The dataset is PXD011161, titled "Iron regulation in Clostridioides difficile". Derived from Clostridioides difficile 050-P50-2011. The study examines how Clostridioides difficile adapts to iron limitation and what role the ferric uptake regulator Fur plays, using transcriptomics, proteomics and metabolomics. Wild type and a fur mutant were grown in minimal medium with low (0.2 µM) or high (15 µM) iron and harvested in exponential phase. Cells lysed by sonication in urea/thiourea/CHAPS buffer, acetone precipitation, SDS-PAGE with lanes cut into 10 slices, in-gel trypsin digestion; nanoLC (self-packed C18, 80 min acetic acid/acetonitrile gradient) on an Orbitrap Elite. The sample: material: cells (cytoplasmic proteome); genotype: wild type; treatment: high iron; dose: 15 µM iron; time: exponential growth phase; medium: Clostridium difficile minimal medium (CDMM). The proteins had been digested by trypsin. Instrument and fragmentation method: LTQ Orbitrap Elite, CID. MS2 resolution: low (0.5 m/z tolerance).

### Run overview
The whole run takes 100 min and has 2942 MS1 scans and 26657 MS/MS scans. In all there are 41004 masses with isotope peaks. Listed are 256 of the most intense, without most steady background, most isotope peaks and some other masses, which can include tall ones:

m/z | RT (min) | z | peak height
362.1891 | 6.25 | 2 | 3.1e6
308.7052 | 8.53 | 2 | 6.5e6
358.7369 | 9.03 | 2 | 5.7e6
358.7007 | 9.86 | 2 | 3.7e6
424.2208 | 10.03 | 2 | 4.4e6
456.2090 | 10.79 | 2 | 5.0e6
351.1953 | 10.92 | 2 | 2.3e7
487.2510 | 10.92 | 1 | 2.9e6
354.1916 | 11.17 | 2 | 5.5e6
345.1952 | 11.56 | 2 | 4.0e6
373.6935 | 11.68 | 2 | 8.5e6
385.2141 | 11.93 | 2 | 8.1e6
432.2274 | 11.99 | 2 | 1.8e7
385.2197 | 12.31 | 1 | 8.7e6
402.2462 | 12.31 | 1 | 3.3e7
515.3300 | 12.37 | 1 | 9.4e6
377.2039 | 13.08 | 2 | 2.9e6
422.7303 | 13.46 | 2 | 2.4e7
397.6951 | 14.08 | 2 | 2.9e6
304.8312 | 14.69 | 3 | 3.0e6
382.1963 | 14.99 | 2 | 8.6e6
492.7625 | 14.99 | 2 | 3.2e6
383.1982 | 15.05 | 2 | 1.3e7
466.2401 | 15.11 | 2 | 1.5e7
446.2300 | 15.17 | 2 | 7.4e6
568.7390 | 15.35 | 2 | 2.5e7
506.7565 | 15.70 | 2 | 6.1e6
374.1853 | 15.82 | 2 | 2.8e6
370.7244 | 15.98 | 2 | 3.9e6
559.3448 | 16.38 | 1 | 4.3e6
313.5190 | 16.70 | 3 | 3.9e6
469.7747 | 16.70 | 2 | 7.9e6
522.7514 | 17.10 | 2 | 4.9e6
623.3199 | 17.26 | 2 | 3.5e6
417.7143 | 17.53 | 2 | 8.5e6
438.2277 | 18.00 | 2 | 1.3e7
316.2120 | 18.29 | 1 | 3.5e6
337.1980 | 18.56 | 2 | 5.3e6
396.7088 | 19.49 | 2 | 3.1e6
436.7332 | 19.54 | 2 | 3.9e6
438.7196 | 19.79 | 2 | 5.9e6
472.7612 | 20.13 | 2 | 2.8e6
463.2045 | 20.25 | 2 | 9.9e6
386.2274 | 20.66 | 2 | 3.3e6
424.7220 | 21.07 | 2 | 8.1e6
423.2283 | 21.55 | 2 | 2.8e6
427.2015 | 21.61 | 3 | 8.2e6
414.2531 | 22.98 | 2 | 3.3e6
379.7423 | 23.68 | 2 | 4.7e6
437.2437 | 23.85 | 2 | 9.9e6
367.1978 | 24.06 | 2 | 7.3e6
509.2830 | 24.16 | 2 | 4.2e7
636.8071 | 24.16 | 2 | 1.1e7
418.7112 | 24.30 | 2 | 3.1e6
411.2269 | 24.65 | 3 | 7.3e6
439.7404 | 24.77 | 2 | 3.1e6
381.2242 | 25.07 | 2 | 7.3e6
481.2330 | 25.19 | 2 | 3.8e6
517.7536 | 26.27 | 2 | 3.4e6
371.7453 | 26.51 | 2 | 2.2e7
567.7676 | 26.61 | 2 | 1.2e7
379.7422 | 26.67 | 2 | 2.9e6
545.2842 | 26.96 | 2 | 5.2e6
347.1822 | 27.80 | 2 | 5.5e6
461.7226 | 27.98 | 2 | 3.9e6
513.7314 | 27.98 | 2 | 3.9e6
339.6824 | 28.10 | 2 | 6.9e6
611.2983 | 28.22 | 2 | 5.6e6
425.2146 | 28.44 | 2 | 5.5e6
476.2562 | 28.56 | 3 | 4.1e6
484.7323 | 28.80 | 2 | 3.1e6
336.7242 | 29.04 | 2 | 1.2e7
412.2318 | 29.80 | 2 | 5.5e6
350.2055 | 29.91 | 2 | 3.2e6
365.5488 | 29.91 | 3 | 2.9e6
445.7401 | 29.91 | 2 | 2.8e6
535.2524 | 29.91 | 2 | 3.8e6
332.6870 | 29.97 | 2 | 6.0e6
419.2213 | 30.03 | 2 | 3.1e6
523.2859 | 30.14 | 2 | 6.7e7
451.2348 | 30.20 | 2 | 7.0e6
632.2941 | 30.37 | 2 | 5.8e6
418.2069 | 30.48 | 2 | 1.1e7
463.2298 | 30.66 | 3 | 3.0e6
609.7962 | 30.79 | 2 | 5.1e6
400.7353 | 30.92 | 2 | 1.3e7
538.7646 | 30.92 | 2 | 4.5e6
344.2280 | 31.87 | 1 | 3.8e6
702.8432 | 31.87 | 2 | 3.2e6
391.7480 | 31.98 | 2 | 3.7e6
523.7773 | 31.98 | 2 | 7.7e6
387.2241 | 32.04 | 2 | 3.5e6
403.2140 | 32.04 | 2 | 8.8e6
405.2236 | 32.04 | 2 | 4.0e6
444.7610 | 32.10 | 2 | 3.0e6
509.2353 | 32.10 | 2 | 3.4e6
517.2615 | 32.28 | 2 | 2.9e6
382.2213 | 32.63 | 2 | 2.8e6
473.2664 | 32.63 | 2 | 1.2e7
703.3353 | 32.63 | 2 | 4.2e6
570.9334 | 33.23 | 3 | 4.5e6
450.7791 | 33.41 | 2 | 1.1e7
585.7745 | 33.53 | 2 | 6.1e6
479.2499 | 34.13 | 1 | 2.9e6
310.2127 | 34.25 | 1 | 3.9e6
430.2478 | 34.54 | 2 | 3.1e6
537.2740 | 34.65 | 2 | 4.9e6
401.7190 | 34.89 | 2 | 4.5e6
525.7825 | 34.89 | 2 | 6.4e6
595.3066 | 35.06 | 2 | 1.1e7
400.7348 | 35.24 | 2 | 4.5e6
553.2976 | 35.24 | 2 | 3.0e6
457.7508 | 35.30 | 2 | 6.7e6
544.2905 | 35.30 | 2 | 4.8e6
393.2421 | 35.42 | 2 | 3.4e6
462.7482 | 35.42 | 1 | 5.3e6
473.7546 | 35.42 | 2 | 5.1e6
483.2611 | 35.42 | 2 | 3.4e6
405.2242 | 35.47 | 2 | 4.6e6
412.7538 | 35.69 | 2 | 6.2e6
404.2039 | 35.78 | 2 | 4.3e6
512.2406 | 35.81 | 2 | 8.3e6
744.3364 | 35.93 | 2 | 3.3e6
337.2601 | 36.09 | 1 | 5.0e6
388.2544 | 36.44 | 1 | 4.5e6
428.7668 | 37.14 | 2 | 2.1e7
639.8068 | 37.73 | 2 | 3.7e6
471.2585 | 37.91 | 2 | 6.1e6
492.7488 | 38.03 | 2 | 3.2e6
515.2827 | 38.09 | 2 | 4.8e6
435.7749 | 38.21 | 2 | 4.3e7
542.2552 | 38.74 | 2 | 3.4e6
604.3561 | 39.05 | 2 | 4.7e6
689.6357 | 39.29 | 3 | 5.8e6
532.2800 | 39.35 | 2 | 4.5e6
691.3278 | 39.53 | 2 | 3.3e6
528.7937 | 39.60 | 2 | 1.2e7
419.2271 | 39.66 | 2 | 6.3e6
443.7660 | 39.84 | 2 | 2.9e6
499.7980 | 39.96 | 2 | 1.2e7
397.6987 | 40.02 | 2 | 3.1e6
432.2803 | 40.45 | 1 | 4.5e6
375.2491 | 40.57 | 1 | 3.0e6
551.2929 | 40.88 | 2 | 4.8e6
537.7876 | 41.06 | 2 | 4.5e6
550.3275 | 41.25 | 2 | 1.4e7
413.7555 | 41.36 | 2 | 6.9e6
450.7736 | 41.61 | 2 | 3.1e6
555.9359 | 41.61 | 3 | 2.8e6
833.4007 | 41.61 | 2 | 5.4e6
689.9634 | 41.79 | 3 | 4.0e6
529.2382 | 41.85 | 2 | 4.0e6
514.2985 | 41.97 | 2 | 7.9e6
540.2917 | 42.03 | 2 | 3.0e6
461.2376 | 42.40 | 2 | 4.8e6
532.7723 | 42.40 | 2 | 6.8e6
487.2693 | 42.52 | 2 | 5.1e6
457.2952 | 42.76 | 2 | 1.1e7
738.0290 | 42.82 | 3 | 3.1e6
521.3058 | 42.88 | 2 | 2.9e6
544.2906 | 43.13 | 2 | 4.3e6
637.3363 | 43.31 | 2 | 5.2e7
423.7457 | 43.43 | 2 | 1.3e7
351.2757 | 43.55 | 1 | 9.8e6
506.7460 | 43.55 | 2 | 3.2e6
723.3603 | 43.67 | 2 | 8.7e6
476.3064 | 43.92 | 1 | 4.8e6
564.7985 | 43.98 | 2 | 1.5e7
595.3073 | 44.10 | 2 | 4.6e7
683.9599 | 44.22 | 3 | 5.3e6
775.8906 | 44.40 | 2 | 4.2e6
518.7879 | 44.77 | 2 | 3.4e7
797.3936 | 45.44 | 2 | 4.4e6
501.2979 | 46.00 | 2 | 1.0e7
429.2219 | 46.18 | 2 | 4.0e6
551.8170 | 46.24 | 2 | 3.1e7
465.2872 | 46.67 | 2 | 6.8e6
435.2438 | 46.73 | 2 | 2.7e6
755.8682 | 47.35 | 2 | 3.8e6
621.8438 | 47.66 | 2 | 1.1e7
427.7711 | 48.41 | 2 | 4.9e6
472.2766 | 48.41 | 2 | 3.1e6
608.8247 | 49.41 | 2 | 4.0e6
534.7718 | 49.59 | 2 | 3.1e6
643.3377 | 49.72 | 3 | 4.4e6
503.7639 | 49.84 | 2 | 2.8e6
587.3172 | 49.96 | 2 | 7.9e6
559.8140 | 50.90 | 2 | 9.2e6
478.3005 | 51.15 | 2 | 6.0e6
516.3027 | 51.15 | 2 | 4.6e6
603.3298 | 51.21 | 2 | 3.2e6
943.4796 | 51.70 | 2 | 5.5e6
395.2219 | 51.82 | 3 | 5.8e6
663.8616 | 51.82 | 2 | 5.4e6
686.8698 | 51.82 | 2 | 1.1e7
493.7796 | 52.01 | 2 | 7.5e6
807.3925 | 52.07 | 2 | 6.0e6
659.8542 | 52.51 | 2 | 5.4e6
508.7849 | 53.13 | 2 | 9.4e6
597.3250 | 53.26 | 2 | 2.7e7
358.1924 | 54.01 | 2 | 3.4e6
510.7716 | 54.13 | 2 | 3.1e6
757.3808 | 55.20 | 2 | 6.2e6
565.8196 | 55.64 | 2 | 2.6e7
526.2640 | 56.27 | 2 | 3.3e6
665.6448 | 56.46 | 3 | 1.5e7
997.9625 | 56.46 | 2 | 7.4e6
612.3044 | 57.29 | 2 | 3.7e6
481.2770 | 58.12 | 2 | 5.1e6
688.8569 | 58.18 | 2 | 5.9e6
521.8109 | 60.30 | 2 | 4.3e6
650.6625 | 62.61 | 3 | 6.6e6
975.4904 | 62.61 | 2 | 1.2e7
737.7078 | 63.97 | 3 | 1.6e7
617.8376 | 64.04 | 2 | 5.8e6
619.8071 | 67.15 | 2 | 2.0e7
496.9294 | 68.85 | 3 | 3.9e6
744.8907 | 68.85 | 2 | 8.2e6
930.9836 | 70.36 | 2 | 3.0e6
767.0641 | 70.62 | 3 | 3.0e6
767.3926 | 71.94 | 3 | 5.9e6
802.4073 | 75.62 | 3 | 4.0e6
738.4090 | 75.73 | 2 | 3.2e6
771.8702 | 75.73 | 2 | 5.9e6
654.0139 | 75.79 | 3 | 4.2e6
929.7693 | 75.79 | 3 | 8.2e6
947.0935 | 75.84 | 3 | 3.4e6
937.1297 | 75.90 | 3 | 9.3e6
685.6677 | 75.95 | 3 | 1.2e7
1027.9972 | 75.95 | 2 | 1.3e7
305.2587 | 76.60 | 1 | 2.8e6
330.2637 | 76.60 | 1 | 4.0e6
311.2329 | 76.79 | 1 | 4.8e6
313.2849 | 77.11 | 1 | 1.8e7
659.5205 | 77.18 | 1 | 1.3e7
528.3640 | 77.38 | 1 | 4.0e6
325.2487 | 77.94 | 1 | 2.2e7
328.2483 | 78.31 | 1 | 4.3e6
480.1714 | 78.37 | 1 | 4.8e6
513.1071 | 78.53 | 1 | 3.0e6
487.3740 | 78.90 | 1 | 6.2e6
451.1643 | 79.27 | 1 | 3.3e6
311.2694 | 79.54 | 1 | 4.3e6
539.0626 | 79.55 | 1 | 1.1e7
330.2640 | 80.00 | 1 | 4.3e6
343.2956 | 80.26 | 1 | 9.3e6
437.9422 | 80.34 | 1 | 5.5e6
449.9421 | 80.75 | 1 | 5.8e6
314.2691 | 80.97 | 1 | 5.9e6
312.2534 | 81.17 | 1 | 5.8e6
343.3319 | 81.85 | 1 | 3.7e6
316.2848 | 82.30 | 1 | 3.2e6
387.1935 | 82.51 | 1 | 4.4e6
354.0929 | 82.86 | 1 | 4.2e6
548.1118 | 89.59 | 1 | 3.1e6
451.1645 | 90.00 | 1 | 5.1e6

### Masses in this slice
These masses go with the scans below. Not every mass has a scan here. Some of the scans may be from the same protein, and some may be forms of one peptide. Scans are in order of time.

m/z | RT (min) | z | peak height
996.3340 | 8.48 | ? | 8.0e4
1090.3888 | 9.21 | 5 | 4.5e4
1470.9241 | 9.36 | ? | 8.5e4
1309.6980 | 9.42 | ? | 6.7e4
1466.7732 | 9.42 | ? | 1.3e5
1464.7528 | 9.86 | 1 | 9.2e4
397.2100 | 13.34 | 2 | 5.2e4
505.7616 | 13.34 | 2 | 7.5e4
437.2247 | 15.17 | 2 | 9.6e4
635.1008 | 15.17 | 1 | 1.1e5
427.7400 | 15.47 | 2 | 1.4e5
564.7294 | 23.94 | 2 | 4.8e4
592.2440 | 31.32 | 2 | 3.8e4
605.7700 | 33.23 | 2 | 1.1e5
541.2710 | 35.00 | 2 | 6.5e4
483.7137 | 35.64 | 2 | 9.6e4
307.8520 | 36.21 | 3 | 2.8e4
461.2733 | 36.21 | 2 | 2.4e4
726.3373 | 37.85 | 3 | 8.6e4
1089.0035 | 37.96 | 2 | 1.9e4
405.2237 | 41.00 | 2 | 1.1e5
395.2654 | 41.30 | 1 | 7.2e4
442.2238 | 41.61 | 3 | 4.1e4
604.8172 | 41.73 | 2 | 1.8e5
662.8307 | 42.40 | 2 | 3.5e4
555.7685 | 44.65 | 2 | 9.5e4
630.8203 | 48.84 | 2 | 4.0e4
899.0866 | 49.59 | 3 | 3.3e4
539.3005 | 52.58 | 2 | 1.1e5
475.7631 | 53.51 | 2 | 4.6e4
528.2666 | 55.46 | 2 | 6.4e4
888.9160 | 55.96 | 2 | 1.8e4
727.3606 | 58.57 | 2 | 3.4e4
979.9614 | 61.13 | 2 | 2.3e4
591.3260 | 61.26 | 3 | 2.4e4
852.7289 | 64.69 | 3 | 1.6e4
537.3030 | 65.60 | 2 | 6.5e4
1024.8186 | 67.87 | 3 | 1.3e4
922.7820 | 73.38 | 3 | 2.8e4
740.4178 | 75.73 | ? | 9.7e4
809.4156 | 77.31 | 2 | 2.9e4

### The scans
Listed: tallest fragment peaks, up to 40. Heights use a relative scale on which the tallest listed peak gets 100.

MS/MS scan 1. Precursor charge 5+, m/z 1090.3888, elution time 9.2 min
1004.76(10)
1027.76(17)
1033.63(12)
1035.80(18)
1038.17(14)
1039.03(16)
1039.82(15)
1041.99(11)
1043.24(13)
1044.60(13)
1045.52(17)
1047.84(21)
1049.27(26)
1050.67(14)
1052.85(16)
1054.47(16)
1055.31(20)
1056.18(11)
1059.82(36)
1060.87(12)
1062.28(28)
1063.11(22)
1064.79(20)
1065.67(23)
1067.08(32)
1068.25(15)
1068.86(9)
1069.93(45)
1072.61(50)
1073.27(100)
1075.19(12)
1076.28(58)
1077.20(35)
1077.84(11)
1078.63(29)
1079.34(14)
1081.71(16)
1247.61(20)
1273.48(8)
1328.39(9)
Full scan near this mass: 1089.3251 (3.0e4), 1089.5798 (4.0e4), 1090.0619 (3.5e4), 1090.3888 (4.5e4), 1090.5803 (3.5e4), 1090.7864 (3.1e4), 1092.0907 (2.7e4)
Assignment: no reliable match

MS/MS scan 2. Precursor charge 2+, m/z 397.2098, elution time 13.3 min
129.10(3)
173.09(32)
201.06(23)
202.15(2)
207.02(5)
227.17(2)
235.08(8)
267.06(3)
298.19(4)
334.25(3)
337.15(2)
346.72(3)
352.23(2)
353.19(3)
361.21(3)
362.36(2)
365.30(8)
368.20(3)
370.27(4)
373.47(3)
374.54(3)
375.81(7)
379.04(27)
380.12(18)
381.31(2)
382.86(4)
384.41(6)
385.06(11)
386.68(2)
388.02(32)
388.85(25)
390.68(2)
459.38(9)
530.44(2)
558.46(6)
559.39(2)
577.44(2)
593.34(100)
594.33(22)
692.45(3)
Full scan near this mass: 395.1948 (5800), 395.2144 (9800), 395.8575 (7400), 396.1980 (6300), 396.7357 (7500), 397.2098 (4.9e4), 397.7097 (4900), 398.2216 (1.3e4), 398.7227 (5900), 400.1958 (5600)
Assignment: TVAM(+15.99)VEK (prob. 0.40); else something else (prob. 0.60)
Fragment assignments: 593.34: y5; 692.45: y6; 201.06: b2; 129.10: y1-H2O; 173.09: a2; 388.02: p-H2O^2+; 594.33: y5 isotope

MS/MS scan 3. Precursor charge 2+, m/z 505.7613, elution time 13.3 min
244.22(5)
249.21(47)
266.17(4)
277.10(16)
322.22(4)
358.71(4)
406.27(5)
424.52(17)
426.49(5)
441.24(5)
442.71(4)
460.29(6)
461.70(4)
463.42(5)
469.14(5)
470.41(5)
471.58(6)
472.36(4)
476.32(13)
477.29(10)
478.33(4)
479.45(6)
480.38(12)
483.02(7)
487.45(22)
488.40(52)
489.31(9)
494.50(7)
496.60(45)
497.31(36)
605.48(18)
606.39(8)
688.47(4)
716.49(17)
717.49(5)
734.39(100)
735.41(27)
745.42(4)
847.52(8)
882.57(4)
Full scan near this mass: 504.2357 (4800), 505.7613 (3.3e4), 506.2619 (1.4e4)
Assignment: YLEESNKK (prob. 0.98)
Fragment assignments: 476.32: y4; 605.48: y5; 734.39: y6; 847.52: y7; 424.52: y7^2+; 277.10: b2; 406.27: b3; 249.21: a2; 496.60: p-H2O^2+; 606.39: y5 isotope; 735.41: y6 isotope

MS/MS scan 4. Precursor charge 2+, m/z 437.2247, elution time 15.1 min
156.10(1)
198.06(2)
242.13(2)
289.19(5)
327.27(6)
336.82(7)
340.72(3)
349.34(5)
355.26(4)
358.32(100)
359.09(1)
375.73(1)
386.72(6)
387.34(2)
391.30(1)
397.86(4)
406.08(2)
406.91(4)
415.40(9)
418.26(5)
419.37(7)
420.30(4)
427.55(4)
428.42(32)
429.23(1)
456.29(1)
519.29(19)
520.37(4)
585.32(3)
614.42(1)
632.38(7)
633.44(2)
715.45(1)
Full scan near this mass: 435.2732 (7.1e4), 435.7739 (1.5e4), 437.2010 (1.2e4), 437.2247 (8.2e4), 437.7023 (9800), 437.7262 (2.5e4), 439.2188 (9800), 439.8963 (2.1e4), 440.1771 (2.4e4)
Assignment: unassigned

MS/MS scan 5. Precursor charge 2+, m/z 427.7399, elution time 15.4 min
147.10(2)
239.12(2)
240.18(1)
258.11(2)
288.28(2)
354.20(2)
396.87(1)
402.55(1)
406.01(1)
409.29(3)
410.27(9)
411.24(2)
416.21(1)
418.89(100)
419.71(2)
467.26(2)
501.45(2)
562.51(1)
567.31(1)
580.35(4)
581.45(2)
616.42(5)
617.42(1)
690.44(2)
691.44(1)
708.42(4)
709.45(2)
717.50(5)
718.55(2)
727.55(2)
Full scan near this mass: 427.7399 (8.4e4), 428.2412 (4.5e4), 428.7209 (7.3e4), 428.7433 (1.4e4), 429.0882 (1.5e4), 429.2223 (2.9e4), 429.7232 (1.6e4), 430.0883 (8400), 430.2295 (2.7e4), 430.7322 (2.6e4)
Assignment: HTDIIQK (prob. 0.99)
Fragment assignments: 616.42: y5; 717.50: y6; 239.12: b2; 580.35: b5; 708.42: b6; 418.89: p-H2O^2+; 581.45: b5 isotope; 617.42: y5 isotope; 709.45: b6 isotope; 718.55: y6 isotope

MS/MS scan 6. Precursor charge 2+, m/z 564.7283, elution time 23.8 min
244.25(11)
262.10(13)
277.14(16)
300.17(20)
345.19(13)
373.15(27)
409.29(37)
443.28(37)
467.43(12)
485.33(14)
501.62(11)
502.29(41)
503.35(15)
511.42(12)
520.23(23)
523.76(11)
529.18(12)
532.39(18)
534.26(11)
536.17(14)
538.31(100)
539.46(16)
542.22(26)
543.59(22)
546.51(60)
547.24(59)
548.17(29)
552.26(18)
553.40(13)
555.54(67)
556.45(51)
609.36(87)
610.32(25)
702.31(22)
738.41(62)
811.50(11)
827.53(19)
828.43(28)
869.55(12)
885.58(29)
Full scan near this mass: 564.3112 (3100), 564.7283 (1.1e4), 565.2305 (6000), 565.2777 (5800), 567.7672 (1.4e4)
Assignment: ENFEAEM(+15.99)DK (prob. 0.99)
Fragment assignments: 262.10: y2; 409.29: y3; 538.31: y4; 609.36: y5; 738.41: y6; 885.58: y7; 443.28: y7^2+; 520.23: b4; 373.15: b3-H2O; 502.29: b4-H2O; 702.31: b6-H2O; 244.25: b2 or y2-H2O; 555.54: p-H2O^2+; 503.35: b4-H2O isotope; 539.46: y4 isotope; 610.32: y5 isotope

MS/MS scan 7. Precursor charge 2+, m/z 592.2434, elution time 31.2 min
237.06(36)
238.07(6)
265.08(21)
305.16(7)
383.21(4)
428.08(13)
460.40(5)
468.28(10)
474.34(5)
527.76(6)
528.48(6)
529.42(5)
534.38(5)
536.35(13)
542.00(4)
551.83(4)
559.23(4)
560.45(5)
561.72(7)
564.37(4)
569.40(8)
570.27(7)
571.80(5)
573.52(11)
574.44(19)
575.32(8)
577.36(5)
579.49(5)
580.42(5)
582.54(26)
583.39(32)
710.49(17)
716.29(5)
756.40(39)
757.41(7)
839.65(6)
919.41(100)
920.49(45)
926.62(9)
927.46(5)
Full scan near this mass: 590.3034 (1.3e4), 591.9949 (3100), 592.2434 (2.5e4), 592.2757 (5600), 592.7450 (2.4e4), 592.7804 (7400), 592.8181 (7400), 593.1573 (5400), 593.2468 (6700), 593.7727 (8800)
Assignment: TYYYDEDSK (prob. 0.90)
Fragment assignments: 756.40: y6; 919.41: y7; 265.08: b2; 428.08: b3; 237.06: a2; 583.39: p-H2O^2+; 757.41: y6 isotope; 920.49: y7 isotope

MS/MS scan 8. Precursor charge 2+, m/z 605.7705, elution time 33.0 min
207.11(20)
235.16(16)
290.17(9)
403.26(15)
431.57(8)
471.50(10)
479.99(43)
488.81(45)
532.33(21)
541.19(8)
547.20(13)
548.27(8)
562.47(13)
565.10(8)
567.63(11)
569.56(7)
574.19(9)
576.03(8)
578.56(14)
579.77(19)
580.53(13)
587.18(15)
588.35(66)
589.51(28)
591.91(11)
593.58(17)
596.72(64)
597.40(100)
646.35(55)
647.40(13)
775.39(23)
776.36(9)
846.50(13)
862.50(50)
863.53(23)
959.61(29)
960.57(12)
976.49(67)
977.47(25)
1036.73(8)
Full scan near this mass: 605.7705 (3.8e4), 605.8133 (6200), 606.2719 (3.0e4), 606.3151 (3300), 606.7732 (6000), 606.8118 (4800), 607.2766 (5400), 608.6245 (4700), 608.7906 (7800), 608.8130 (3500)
Assignment: SFNSENELDR (prob. 0.99)
Fragment assignments: 290.17: y2; 403.26: y3; 532.33: y4; 646.35: y5; 775.39: y6; 862.50: y7; 431.57: y7^2+; 976.49: y8; 488.81: y8^2+; 562.47: y9^2+; 235.16: b2; 565.10: b5; 479.99: y8-H2O^2+; 547.20: b5-H2O; 207.11: a2; 596.72: p-H2O^2+; 647.40: y5 isotope; 776.36: y6 isotope; 863.53: y7 isotope; 977.47: y8 isotope

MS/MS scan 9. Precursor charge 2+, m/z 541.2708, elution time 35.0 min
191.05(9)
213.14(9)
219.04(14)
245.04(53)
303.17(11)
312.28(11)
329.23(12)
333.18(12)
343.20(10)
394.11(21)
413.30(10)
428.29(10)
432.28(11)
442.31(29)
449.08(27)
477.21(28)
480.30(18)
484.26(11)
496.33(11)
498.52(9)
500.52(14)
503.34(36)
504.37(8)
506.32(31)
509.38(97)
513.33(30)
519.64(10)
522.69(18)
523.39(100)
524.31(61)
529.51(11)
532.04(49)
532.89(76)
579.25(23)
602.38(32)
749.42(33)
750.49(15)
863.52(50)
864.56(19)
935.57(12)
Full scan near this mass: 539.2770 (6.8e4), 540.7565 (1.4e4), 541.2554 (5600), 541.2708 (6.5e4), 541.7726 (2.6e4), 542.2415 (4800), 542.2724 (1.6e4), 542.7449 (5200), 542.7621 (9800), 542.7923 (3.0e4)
Assignment: M(+15.99)ANFVAEGVK (prob. 0.99)
Fragment assignments: 303.17: y3; 432.28: y4; 503.34: y5; 602.38: y6; 749.42: y7; 863.52: y8; 219.04: b2; 333.18: b3; 480.30: b4; 579.25: b5; 935.57: b9; 191.05: a2; 532.04: p-H2O^2+; 504.37: y5 isotope; 750.49: y7 isotope; 864.56: y8 isotope

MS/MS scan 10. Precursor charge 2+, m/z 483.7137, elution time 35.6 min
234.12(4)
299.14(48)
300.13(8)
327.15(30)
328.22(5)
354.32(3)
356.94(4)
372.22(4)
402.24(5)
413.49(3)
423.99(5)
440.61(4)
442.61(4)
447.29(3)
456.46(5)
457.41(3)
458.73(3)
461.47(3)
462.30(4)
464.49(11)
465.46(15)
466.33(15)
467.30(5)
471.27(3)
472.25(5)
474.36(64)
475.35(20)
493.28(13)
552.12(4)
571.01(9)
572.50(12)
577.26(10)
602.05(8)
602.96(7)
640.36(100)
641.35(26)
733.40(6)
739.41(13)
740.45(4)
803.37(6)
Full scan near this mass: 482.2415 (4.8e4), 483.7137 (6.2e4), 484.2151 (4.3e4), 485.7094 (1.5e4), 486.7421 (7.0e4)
Assignment: YYFGSDSK (prob. 0.95)
Fragment assignments: 234.12: y2; 493.28: y5; 640.36: y6; 803.37: y7; 402.24: y7^2+; 327.15: b2; 474.36: b3; 733.40: b6; 299.14: a2; 475.35: b3 isotope; 641.35: y6 isotope

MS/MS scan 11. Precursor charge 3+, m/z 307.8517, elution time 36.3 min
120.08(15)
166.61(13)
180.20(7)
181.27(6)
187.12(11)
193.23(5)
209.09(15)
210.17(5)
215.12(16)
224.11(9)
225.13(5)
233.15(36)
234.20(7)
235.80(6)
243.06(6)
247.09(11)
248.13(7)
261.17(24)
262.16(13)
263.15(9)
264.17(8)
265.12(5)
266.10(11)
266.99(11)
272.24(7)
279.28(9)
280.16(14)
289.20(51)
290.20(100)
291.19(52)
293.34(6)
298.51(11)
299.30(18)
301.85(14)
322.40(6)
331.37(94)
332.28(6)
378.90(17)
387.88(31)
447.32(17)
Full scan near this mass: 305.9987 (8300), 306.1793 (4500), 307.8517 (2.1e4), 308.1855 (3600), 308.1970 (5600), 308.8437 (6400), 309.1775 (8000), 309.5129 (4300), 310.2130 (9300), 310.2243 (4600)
Assignment: FLTLN(+0.98)GKK (prob. 0.90)
Fragment assignments: 447.32: y4; 224.11: y4^2+; 331.37: y6^2+; 387.88: y7^2+; 261.17: b2; 243.06: b2-H2O; 233.15: a2; 120.08: imm. F

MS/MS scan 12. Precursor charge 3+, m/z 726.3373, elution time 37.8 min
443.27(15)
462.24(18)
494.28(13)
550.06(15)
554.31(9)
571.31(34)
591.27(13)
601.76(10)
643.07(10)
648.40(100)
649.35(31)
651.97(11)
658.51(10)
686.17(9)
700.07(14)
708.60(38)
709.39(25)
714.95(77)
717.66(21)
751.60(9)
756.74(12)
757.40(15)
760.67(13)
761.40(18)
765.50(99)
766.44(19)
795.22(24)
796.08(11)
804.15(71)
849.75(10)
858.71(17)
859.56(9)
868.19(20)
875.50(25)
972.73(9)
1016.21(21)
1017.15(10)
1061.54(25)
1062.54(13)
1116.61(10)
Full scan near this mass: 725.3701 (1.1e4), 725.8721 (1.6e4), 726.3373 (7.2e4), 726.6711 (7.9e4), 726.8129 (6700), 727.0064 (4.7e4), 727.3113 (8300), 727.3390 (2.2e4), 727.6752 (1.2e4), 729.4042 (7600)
Assignment: SQNLQSNNTEGENLGESDIK (prob. 0.90)
Fragment assignments: 462.24: y4; 591.27: y5; 648.40: y6; 761.40: y7; 875.50: y8; 1061.54: y10; 760.67: y14^2+; 804.15: y15^2+; 868.19: y16^2+; 443.27: b4; 571.31: b5; 1116.61: b10; 651.97: b12^2+; 708.60: b13^2+; 765.50: b14^2+; 1016.21: b19^2+; 554.31: b5-NH3; 700.07: b13-H2O^2+; 649.35: y6 isotope; 1062.54: y10 isotope

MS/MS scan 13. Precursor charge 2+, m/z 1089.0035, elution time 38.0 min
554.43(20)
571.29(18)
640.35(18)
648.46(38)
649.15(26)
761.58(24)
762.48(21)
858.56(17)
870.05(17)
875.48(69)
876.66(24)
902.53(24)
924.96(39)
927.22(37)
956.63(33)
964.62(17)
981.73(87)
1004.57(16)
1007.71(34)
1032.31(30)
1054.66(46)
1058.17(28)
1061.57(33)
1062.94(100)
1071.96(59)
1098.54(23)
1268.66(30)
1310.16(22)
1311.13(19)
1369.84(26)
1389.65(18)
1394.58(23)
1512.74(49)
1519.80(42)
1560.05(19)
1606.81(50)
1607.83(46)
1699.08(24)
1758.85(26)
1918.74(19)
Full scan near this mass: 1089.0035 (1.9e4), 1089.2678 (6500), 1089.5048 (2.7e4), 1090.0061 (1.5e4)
The same neutral mass as scan 12, at another charge and at about the same time. Shared peaks include scan 12's b5, y6, y7, y8 and y10.
Assignment: SQNLQSNNTEGENLGESDIK (prob. 0.90)
Fragment assignments: 648.46: y6; 761.58: y7; 875.48: y8; 1004.57: y9; 1061.57: y10; 1519.80: y14; 1606.81: y15; 981.73: y18^2+; 571.29: b5; 554.43: b5-NH3; 640.35: b6-H2O; 1098.54: b10-H2O; 1512.74: b14-NH3; 858.56: y8-NH3 or a8; 876.66: y8 isotope; 1607.83: y15 isotope

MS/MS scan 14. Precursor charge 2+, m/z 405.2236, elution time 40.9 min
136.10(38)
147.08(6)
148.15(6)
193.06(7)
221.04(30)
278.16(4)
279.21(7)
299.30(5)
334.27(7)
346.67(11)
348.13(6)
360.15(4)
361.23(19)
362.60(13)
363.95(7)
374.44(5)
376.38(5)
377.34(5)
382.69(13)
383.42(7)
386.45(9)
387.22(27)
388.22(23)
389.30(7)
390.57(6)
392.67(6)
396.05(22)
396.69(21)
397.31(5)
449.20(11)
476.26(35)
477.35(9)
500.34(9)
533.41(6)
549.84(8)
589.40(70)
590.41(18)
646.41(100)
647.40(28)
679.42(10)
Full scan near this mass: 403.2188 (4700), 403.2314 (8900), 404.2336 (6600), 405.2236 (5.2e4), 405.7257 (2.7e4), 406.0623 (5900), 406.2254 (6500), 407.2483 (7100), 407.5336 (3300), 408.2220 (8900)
Assignment: YGIDTLK (prob. 0.99)
Fragment assignments: 147.08: y1; 361.23: y3; 476.26: y4; 589.40: y5; 646.41: y6; 221.04: b2; 334.27: b3; 449.20: b4; 193.06: a2; 396.05: p-H2O^2+; 477.35: y4 isotope; 590.41: y5 isotope; 647.40: y6 isotope

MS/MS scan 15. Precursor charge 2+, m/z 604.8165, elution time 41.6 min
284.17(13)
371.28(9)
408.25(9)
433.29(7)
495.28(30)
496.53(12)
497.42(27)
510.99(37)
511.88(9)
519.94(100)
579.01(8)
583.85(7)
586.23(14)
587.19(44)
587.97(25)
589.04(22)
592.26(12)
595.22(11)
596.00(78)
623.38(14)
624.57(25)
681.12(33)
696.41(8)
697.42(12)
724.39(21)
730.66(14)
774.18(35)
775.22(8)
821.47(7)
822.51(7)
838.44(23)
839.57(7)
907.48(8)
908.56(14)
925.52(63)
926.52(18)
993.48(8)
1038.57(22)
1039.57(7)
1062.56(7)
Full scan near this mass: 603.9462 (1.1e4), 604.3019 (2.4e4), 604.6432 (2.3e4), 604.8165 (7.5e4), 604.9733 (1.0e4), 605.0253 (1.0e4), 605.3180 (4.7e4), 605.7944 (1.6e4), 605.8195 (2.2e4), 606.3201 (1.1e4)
Assignment: GILSNTQSFNK (prob. 0.99)
Fragment assignments: 408.25: y3; 495.28: y4; 623.38: y5; 724.39: y6; 838.44: y7; 925.52: y8; 1038.57: y9; 519.94: y9^2+; 284.17: b3; 371.28: b4; 586.23: b6; 1062.56: b10; 821.47: y7-NH3; 907.48: y8-H2O; 510.99: y9-H2O^2+; 696.41: b7-H2O; 697.42: b7-NH3; 596.00: p-H2O^2+; 839.57: y7 isotope; 926.52: y8 isotope; 1039.57: y9 isotope

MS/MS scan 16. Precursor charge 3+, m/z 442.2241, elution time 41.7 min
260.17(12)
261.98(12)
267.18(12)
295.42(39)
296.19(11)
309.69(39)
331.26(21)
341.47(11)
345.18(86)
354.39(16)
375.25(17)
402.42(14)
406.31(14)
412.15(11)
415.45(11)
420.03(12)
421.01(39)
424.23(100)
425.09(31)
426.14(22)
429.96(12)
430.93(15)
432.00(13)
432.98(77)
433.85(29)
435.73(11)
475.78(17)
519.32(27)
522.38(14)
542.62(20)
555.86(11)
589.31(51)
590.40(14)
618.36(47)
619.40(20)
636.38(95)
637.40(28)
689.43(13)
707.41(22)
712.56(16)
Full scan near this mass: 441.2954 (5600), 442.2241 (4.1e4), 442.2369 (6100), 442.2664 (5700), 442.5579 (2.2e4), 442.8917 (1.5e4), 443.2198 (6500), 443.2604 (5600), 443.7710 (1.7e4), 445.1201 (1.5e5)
Assignment: KNEM(+15.99)VANFLDK (prob. 0.99)
Fragment assignments: 375.25: y3; 522.38: y4; 636.38: y5; 707.41: y6; 354.39: y6^2+; 519.32: b4; 260.17: b4^2+; 618.36: b5; 309.69: b5^2+; 345.18: b6^2+; 402.42: b7^2+; 475.78: b8^2+; 689.43: b6 or y6-H2O; 619.40: b5 isotope; 637.40: y5 isotope

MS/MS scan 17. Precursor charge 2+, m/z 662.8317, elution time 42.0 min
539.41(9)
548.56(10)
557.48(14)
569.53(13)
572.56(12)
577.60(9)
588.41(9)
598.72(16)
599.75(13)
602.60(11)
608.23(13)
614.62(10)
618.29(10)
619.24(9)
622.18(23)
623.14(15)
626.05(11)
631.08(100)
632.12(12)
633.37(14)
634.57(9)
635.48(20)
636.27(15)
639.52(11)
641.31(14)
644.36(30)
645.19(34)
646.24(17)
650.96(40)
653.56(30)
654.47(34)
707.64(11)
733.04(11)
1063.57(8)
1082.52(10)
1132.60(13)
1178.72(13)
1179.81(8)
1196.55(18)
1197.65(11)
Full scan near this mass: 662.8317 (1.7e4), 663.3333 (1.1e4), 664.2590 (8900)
Assignment: KNEM(+15.99)VANFLDK (prob. 0.99)
Fragment assignments: 1082.52: y9; 1196.55: y10; 618.29: b5; 1063.57: b9; 653.56: p-H2O^2+; 1197.65: y10 isotope

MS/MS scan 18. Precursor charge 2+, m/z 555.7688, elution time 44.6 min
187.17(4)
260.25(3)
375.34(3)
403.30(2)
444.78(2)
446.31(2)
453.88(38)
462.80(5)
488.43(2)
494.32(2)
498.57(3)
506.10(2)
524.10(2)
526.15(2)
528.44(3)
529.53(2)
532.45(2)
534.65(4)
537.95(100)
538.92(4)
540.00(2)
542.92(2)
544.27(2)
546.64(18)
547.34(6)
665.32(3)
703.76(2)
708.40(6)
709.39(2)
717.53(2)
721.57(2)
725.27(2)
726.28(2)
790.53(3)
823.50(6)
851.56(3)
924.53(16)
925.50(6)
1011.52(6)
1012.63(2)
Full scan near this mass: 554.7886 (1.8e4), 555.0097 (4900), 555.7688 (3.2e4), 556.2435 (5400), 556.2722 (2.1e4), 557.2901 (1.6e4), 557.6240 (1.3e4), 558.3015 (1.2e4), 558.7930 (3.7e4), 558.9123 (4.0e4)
Assignment: VSTDFDADLK (prob. 0.99)
Fragment assignments: 446.31: y4; 924.53: y8; 462.80: y8^2+; 1011.52: y9; 187.17: b2; 665.32: b6; 453.88: y8-H2O^2+; 532.45: b5-H2O; 546.64: p-H2O^2+; 925.50: y8 isotope; 1012.63: y9 isotope

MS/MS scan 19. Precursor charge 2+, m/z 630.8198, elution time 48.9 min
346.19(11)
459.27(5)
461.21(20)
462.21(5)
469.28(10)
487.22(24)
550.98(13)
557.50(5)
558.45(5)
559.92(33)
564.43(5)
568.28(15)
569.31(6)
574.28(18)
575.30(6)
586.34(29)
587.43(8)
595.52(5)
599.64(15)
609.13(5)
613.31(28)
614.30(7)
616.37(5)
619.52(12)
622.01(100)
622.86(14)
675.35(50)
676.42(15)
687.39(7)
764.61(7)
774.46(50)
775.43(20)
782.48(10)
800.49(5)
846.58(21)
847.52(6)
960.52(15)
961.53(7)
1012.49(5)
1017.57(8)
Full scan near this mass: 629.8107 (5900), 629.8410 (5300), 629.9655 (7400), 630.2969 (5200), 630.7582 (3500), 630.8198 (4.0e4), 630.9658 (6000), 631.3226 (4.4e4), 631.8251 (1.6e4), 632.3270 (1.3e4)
Assignment: AATGWVTIDGNR (prob. 0.99)
Fragment assignments: 346.19: y3; 461.21: y4; 574.28: y5; 675.35: y6; 774.46: y7; 960.52: y8; 1017.57: y9; 559.92: y10^2+; 595.52: y11^2+; 487.22: b5; 586.34: b6; 687.39: b7; 800.49: b8; 550.98: y10-H2O^2+; 469.28: b5-H2O; 568.28: b6-H2O; 782.48: b8-H2O; 459.27: a5; 622.01: p-H2O^2+; 462.21: y4 isotope; 575.30: y5 isotope; 587.43: b6 isotope; 676.42: y6 isotope; 775.43: y7 isotope; 961.53: y8 isotope

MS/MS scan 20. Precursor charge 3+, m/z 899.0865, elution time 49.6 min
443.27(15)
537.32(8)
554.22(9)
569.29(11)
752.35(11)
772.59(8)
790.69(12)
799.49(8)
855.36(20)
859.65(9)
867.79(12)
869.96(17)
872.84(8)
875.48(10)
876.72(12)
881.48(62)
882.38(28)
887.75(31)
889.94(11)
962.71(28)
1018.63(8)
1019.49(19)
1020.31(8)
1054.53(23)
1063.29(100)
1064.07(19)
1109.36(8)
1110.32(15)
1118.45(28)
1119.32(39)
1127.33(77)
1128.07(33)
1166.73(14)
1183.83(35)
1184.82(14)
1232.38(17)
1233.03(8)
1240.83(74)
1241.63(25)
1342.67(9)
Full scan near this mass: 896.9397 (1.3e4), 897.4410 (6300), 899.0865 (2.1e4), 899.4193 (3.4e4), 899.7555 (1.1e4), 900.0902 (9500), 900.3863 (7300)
Compared with scan 12, this peptide measures about 518.25 Da heavier. The peaks in common include that scan's b4. Shifted by that mass, divided by the ion's charge: that scan's y5 to 1109.36 (y9 here), y6 to 1166.73 (y10 here), y14^2+ to 1019.49 (y18^2+ here), y15^2+ to 1063.29 (y19^2+ here), y16^2+ to 1127.33 (y20^2+ here).
Assignment: SQNLQSNNTEGENLGESDIKNFEK (prob. 0.90)
Fragment assignments: 537.32: y4; 1109.36: y9; 1166.73: y10; 790.69: y14^2+; 855.36: y15^2+; 962.71: y17^2+; 1019.49: y18^2+; 1063.29: y19^2+; 1127.33: y20^2+; 1183.83: y21^2+; 1240.83: y22^2+; 443.27: b4; 772.59: b7; 875.48: y7-H2O; 554.22: b5-NH3; 1128.07: b21-H2O^2+

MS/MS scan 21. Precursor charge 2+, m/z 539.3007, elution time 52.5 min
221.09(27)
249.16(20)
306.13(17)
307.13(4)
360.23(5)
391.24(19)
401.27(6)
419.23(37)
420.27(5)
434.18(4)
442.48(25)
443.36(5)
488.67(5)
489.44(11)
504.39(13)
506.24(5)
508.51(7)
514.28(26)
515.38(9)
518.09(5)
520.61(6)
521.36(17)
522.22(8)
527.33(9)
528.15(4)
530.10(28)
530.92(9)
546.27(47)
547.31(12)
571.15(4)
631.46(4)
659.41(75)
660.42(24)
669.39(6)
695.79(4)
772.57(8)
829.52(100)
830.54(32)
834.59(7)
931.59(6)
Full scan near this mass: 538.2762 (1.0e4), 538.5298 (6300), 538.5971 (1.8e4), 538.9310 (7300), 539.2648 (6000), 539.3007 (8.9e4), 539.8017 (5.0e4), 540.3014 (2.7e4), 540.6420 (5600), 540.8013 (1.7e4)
Assignment: TFGLIGENVK (prob. 0.99)
Fragment assignments: 360.23: y3; 489.44: y4; 546.27: y5; 659.41: y6; 772.57: y7; 829.52: y8; 249.16: b2; 306.13: b3; 419.23: b4; 931.59: b9; 401.27: b4-H2O; 514.28: b5-H2O; 221.09: a2; 391.24: a4; 504.39: a5; 530.10: p-H2O^2+; 420.27: b4 isotope; 515.38: b5-H2O isotope; 547.31: y5 isotope; 660.42: y6 isotope; 830.54: y8 isotope

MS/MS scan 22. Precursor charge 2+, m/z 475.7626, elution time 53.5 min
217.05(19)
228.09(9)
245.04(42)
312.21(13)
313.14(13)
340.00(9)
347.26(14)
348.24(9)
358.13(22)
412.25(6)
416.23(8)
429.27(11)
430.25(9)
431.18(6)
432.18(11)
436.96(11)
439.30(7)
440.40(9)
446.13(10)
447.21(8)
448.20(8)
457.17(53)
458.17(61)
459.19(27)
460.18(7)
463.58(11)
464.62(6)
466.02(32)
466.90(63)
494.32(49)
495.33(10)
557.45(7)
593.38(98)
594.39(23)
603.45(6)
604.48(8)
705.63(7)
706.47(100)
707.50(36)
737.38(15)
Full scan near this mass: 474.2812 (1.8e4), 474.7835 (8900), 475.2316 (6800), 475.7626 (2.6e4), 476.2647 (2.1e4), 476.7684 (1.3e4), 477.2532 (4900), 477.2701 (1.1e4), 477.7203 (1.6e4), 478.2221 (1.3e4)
Assignment: unknown

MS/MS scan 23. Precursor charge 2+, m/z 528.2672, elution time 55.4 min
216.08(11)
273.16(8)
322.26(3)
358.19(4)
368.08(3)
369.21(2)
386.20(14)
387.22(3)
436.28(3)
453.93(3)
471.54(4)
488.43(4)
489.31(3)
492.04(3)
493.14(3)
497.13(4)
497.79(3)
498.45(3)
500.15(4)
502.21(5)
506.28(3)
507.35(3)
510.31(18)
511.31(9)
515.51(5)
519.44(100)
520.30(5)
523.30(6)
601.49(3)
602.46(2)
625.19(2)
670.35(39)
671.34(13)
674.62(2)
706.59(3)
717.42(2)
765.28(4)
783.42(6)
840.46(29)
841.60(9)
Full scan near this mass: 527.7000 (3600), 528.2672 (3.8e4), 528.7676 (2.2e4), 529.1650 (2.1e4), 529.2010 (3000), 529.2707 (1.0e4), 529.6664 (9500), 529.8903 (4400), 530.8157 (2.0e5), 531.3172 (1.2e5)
Assignment: NTGLFSNFR (prob. 0.99)
Fragment assignments: 322.26: y2; 436.28: y3; 523.30: y4; 670.35: y5; 783.42: y6; 840.46: y7; 216.08: b2; 273.16: b3; 386.20: b4; 506.28: y4-NH3; 717.42: b7-NH3; 358.19: a4; 519.44: p-H2O^2+; 387.22: b4 isotope; 671.34: y5 isotope; 841.60: y7 isotope

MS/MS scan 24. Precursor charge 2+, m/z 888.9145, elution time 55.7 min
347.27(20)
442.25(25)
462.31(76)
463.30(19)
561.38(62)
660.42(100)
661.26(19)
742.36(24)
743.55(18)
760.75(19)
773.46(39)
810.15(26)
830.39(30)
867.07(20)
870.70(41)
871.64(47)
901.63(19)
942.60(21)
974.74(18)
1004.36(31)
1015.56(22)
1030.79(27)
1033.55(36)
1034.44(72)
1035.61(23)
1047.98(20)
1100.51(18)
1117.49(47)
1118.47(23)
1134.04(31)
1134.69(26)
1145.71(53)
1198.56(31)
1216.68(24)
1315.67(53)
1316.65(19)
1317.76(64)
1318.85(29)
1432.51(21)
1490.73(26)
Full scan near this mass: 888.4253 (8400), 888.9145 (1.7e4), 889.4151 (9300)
Assignment: TGEGDGDDEQIVVDLSK (prob. 0.99)
Fragment assignments: 347.27: y3; 462.31: y4; 561.38: y5; 660.42: y6; 773.46: y7; 901.63: y8; 1030.79: y9; 1145.71: y10; 1317.76: y12; 1432.51: y13; 810.15: y15^2+; 1004.36: b10; 1117.49: b11; 1216.68: b12; 1315.67: b13; 442.25: b5-H2O; 1100.51: b11-NH3; 1198.56: b12-H2O; 463.30: y4 isotope; 661.26: y6 isotope; 1118.47: b11 isotope; 1316.65: b13 isotope; 1318.85: y12 isotope

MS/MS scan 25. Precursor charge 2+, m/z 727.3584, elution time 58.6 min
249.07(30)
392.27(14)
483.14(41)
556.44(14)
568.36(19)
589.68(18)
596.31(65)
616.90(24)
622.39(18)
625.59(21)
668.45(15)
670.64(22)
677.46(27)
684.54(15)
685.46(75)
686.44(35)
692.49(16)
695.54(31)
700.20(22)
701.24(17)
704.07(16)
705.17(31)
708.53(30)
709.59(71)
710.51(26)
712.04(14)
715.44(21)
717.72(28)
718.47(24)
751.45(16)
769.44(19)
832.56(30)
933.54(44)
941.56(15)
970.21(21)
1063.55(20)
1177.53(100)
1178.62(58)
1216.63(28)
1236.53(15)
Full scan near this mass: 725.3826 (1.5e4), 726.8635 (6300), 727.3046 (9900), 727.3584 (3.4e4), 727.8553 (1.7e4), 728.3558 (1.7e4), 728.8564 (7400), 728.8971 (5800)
Assignment: YIDETM(+15.99)PWALAK (prob. 0.99)
Fragment assignments: 685.46: y6; 832.56: y7; 933.54: y8; 1177.53: y10; 589.68: y10^2+; 392.27: b3; 622.39: b5; 769.44: b6; 1236.53: b10; 668.45: y6-NH3; 751.45: b6-H2O; 249.07: a2; 686.44: y6 isotope; 1178.62: y10 isotope

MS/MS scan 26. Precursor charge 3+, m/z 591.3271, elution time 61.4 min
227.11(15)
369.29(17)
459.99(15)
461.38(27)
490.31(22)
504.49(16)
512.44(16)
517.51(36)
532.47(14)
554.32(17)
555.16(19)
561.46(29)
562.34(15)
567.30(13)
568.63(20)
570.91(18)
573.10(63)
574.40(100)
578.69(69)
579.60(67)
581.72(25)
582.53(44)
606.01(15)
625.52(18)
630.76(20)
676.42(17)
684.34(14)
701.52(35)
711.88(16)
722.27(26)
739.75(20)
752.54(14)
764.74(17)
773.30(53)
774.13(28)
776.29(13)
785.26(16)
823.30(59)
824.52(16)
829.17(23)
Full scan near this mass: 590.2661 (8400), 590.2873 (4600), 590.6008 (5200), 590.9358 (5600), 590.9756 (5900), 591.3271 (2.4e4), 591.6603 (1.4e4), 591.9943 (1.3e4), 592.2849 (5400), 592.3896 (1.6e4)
Assignment: IIATLINPIM(+15.99)NETANK (prob. 0.90)
Fragment assignments: 676.42: y6; 823.30: y7; 517.51: y9^2+; 574.40: y10^2+; 630.76: y11^2+; 773.30: y14^2+; 227.11: b2; 512.44: b5; 625.52: b6; 606.01: b11^2+

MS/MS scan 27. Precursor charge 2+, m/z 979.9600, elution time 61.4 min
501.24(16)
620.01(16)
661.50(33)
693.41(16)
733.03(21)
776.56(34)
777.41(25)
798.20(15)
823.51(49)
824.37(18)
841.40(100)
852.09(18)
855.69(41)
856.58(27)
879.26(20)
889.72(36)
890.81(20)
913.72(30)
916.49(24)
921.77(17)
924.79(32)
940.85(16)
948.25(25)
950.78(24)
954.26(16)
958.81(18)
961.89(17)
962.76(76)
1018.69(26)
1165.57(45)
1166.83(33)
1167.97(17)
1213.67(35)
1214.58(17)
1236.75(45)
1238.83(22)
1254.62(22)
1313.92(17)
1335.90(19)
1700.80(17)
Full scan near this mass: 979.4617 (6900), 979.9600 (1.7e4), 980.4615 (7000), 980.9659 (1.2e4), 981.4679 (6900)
Assignment: NYSEEVAFEIDQETKR picked at isotope +1 (prob. 0.90)
Fragment assignments: 661.50: y5; 776.56: y6; 889.72: y7; 1018.69: y8; 1236.75: y10; 1335.90: y11; 733.03: y12^2+; 841.40: y14^2+; 913.72: y15-H2O^2+; 1165.57: y9 or b10-NH3; 890.81: y7 isotope

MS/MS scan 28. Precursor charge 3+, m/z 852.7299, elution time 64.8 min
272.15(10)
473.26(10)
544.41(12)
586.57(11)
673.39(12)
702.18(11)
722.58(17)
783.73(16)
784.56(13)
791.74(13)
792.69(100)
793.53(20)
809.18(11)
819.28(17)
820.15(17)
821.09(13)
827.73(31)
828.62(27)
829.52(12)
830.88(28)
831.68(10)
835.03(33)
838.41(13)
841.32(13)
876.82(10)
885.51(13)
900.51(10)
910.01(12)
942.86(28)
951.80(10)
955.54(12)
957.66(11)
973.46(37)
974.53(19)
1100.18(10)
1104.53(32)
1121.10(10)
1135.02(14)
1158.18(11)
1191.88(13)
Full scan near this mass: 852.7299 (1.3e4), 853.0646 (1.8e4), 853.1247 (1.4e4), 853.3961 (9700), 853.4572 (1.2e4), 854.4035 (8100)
Assignment: GSNGFEYFAPANTDANNIEGQAIR (prob. 0.90)
Fragment assignments: 544.41: y5; 673.39: y6; 900.51: y8; 792.69: y15^2+; 827.73: y16^2+; 1121.10: y20^2+; 973.46: b9; 942.86: b18^2+; 1135.02: b22^2+; 1191.88: b23^2+; 955.54: b9-H2O; 974.53: b9 isotope

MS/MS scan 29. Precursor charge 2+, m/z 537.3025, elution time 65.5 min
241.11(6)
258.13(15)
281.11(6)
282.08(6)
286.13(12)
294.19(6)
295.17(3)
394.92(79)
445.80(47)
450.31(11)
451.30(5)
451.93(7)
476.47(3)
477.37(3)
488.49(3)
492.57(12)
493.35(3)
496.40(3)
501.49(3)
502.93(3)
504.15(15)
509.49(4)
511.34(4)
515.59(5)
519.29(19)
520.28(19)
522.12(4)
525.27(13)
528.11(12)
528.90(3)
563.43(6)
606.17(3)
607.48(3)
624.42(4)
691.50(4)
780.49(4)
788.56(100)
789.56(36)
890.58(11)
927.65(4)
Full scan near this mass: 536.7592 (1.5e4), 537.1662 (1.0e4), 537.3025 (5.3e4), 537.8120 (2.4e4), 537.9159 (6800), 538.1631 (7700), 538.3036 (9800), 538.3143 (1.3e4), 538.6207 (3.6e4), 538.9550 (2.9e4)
Assignment: N(+0.98)GLPQIGVFK (prob. 0.98)
Fragment assignments: 294.19: y2; 450.31: y4; 563.43: y5; 691.50: y6; 788.56: y7; 394.92: y7^2+; 286.13: b3; 511.34: b5; 624.42: b6; 780.49: b8; 927.65: b9; 607.48: b6-NH3; 258.13: a3; 528.11: p-H2O^2+; 789.56: y7 isotope

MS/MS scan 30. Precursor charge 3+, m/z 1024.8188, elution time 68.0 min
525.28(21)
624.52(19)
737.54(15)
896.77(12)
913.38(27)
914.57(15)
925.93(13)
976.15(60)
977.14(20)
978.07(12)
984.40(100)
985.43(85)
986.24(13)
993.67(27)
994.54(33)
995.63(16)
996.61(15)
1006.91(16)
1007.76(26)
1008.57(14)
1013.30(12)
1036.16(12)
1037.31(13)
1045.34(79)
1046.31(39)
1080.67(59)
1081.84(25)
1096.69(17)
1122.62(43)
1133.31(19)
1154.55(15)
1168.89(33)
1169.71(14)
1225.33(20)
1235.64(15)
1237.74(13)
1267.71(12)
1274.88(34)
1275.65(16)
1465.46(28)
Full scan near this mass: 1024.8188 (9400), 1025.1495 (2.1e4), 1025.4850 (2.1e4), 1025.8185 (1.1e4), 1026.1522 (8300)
Assignment: GPDGFEYFAPANTQNNNIEGQAIVYQSK (prob. 0.90)
Fragment assignments: 525.28: y4; 624.52: y5; 737.54: y6; 993.67: y9; 1122.62: y10; 1045.34: y19^2+; 1080.67: y20^2+; 1154.55: y21^2+; 913.38: b8; 984.40: b9; 976.15: b18^2+; 1133.31: b21^2+; 1168.89: b22^2+; 1225.33: b23^2+; 1274.88: b24^2+; 1036.16: y19-H2O^2+; 1235.64: y11 or y22^2+; 914.57: b8 isotope

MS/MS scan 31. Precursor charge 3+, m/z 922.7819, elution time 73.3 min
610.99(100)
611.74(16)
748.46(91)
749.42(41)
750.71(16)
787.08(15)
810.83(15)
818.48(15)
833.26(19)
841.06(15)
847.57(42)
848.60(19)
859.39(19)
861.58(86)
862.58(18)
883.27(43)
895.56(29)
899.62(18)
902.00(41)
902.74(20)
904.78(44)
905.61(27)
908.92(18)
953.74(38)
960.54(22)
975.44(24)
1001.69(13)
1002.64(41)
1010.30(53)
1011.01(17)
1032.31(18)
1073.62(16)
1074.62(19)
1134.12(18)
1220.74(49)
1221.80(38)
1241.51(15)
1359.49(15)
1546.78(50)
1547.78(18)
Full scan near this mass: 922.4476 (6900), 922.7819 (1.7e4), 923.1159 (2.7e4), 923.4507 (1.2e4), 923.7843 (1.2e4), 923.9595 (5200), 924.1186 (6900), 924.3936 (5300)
Assignment: GVESQGM(+15.99)ILAAGDDGEPYVLPFTQGAK (prob. 0.90)
Fragment assignments: 748.46: y7; 861.58: y8; 960.54: y9; 1220.74: y11; 610.99: y11^2+; 847.57: y16^2+; 883.27: y17^2+; 975.44: y19^2+; 1241.51: y24^2+; 818.48: b8; 1002.64: b10; 1073.62: b11; 1546.78: b16; 953.74: b19^2+; 1010.30: b20^2+; 749.42: y7 isotope; 862.58: y8 isotope; 1221.80: y11 isotope; 1547.78: b16 isotope

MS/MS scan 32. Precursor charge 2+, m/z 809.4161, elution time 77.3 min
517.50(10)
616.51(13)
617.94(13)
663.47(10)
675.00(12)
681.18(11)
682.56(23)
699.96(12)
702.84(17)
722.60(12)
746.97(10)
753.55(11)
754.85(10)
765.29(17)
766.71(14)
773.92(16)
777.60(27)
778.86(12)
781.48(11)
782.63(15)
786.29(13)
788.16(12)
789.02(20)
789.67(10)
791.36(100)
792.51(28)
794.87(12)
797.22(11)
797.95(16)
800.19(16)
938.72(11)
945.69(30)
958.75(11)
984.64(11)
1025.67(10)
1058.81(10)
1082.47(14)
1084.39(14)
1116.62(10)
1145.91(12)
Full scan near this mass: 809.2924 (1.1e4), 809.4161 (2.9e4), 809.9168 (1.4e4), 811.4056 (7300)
Assignment: not identified

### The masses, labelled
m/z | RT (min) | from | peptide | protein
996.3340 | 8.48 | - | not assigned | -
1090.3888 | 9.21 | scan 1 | not assigned | -
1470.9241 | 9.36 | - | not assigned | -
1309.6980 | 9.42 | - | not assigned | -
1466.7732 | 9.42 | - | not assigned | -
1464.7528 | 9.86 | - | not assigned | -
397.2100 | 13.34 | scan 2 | TVAM(+15.99)VEK (only a guess) | metG, if the peptide is right
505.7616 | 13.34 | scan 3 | YLEESNKK | tcdA
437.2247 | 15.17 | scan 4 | not assigned | -
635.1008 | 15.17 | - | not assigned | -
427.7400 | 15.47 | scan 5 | HTDIIQK | metG
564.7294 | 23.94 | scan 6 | ENFEAEM(+15.99)DK | metG
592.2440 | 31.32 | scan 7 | TYYYDEDSK | tcdA
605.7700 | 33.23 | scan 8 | SFNSENELDR | tcdA
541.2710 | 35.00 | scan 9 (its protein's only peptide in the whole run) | M(+15.99)ANFVAEGVK | Flavodoxin (A0A9P3WTD9) (rests on one peptide)
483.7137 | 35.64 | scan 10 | YYFGSDSK | tcdA
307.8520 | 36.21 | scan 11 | FLTLN(+0.98)GKK | tcdA
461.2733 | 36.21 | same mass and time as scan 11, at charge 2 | FLTLN(+0.98)GKK | tcdA
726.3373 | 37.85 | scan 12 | SQNLQSNNTEGENLGESDIK | Peptidase (A0A9P3TWQ1)
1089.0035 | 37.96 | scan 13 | SQNLQSNNTEGENLGESDIK | Peptidase (A0A9P3TWQ1)
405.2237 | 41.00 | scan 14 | YGIDTLK | metG
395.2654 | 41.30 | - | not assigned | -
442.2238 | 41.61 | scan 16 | KNEM(+15.99)VANFLDK | metG
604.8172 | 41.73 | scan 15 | GILSNTQSFNK | tcdA
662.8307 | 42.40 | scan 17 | KNEM(+15.99)VANFLDK | metG
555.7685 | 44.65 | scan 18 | VSTDFDADLK | metG
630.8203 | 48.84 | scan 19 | AATGWVTIDGNR | tcdA
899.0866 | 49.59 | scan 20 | SQNLQSNNTEGENLGESDIKNFEK | Peptidase (A0A9P3TWQ1)
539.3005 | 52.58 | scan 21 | TFGLIGENVK | metG
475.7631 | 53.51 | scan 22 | not assigned | -
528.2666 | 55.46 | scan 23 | NTGLFSNFR | DUF4003 domain-containing protein (A0A9P3YL29)
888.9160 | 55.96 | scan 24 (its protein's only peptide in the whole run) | TGEGDGDDEQIVVDLSK | terD (rests on one peptide)
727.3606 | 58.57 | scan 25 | YIDETM(+15.99)PWALAK | metG
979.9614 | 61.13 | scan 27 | NYSEEVAFEIDQETKR picked at isotope +1 | ATP-dependent zinc metalloprotease FtsH (A0A160X5H7)
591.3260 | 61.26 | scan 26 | IIATLINPIM(+15.99)NETANK | metG
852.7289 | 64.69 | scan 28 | GSNGFEYFAPANTDANNIEGQAIR | tcdA
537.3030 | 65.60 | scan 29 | N(+0.98)GLPQIGVFK | tcdA
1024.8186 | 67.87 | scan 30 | GPDGFEYFAPANTQNNNIEGQAIVYQSK | tcdA
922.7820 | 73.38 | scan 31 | GVESQGM(+15.99)ILAAGDDGEPYVLPFTQGAK | metG
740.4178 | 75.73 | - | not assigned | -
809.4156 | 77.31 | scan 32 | not assigned | -

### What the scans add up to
- Scans 3, 7, 8, 10, 11, 15, 19, 28, 29 and 30: 10 peptides of Toxin A (tcdA, P16154). These scans cover residues 1751-1758, 1767-1777, 1799-1808, 1820-1828, 1898-1933, 2202-2209, 2571-2582 and 2608-2641 of its 2710 residues.
- Scans 5, 6, 14, 16, 17, 18, 21, 25, 26 and 31: 9 peptides of Methionine--tRNA ligase (metG, Q181D9). These scans cover residues 101-107, 188-198, 316-322, 378-387, 395-403, 423-434, 455-470, 491-500 and 613-639 of its 645 residues. Scan 2 may belong here too.
- Scans 12, 13 and 20: 2 peptides of Peptidase (KRQ00_002771, A0A9P3TWQ1). These scans cover residues 59-82 of its 354 residues.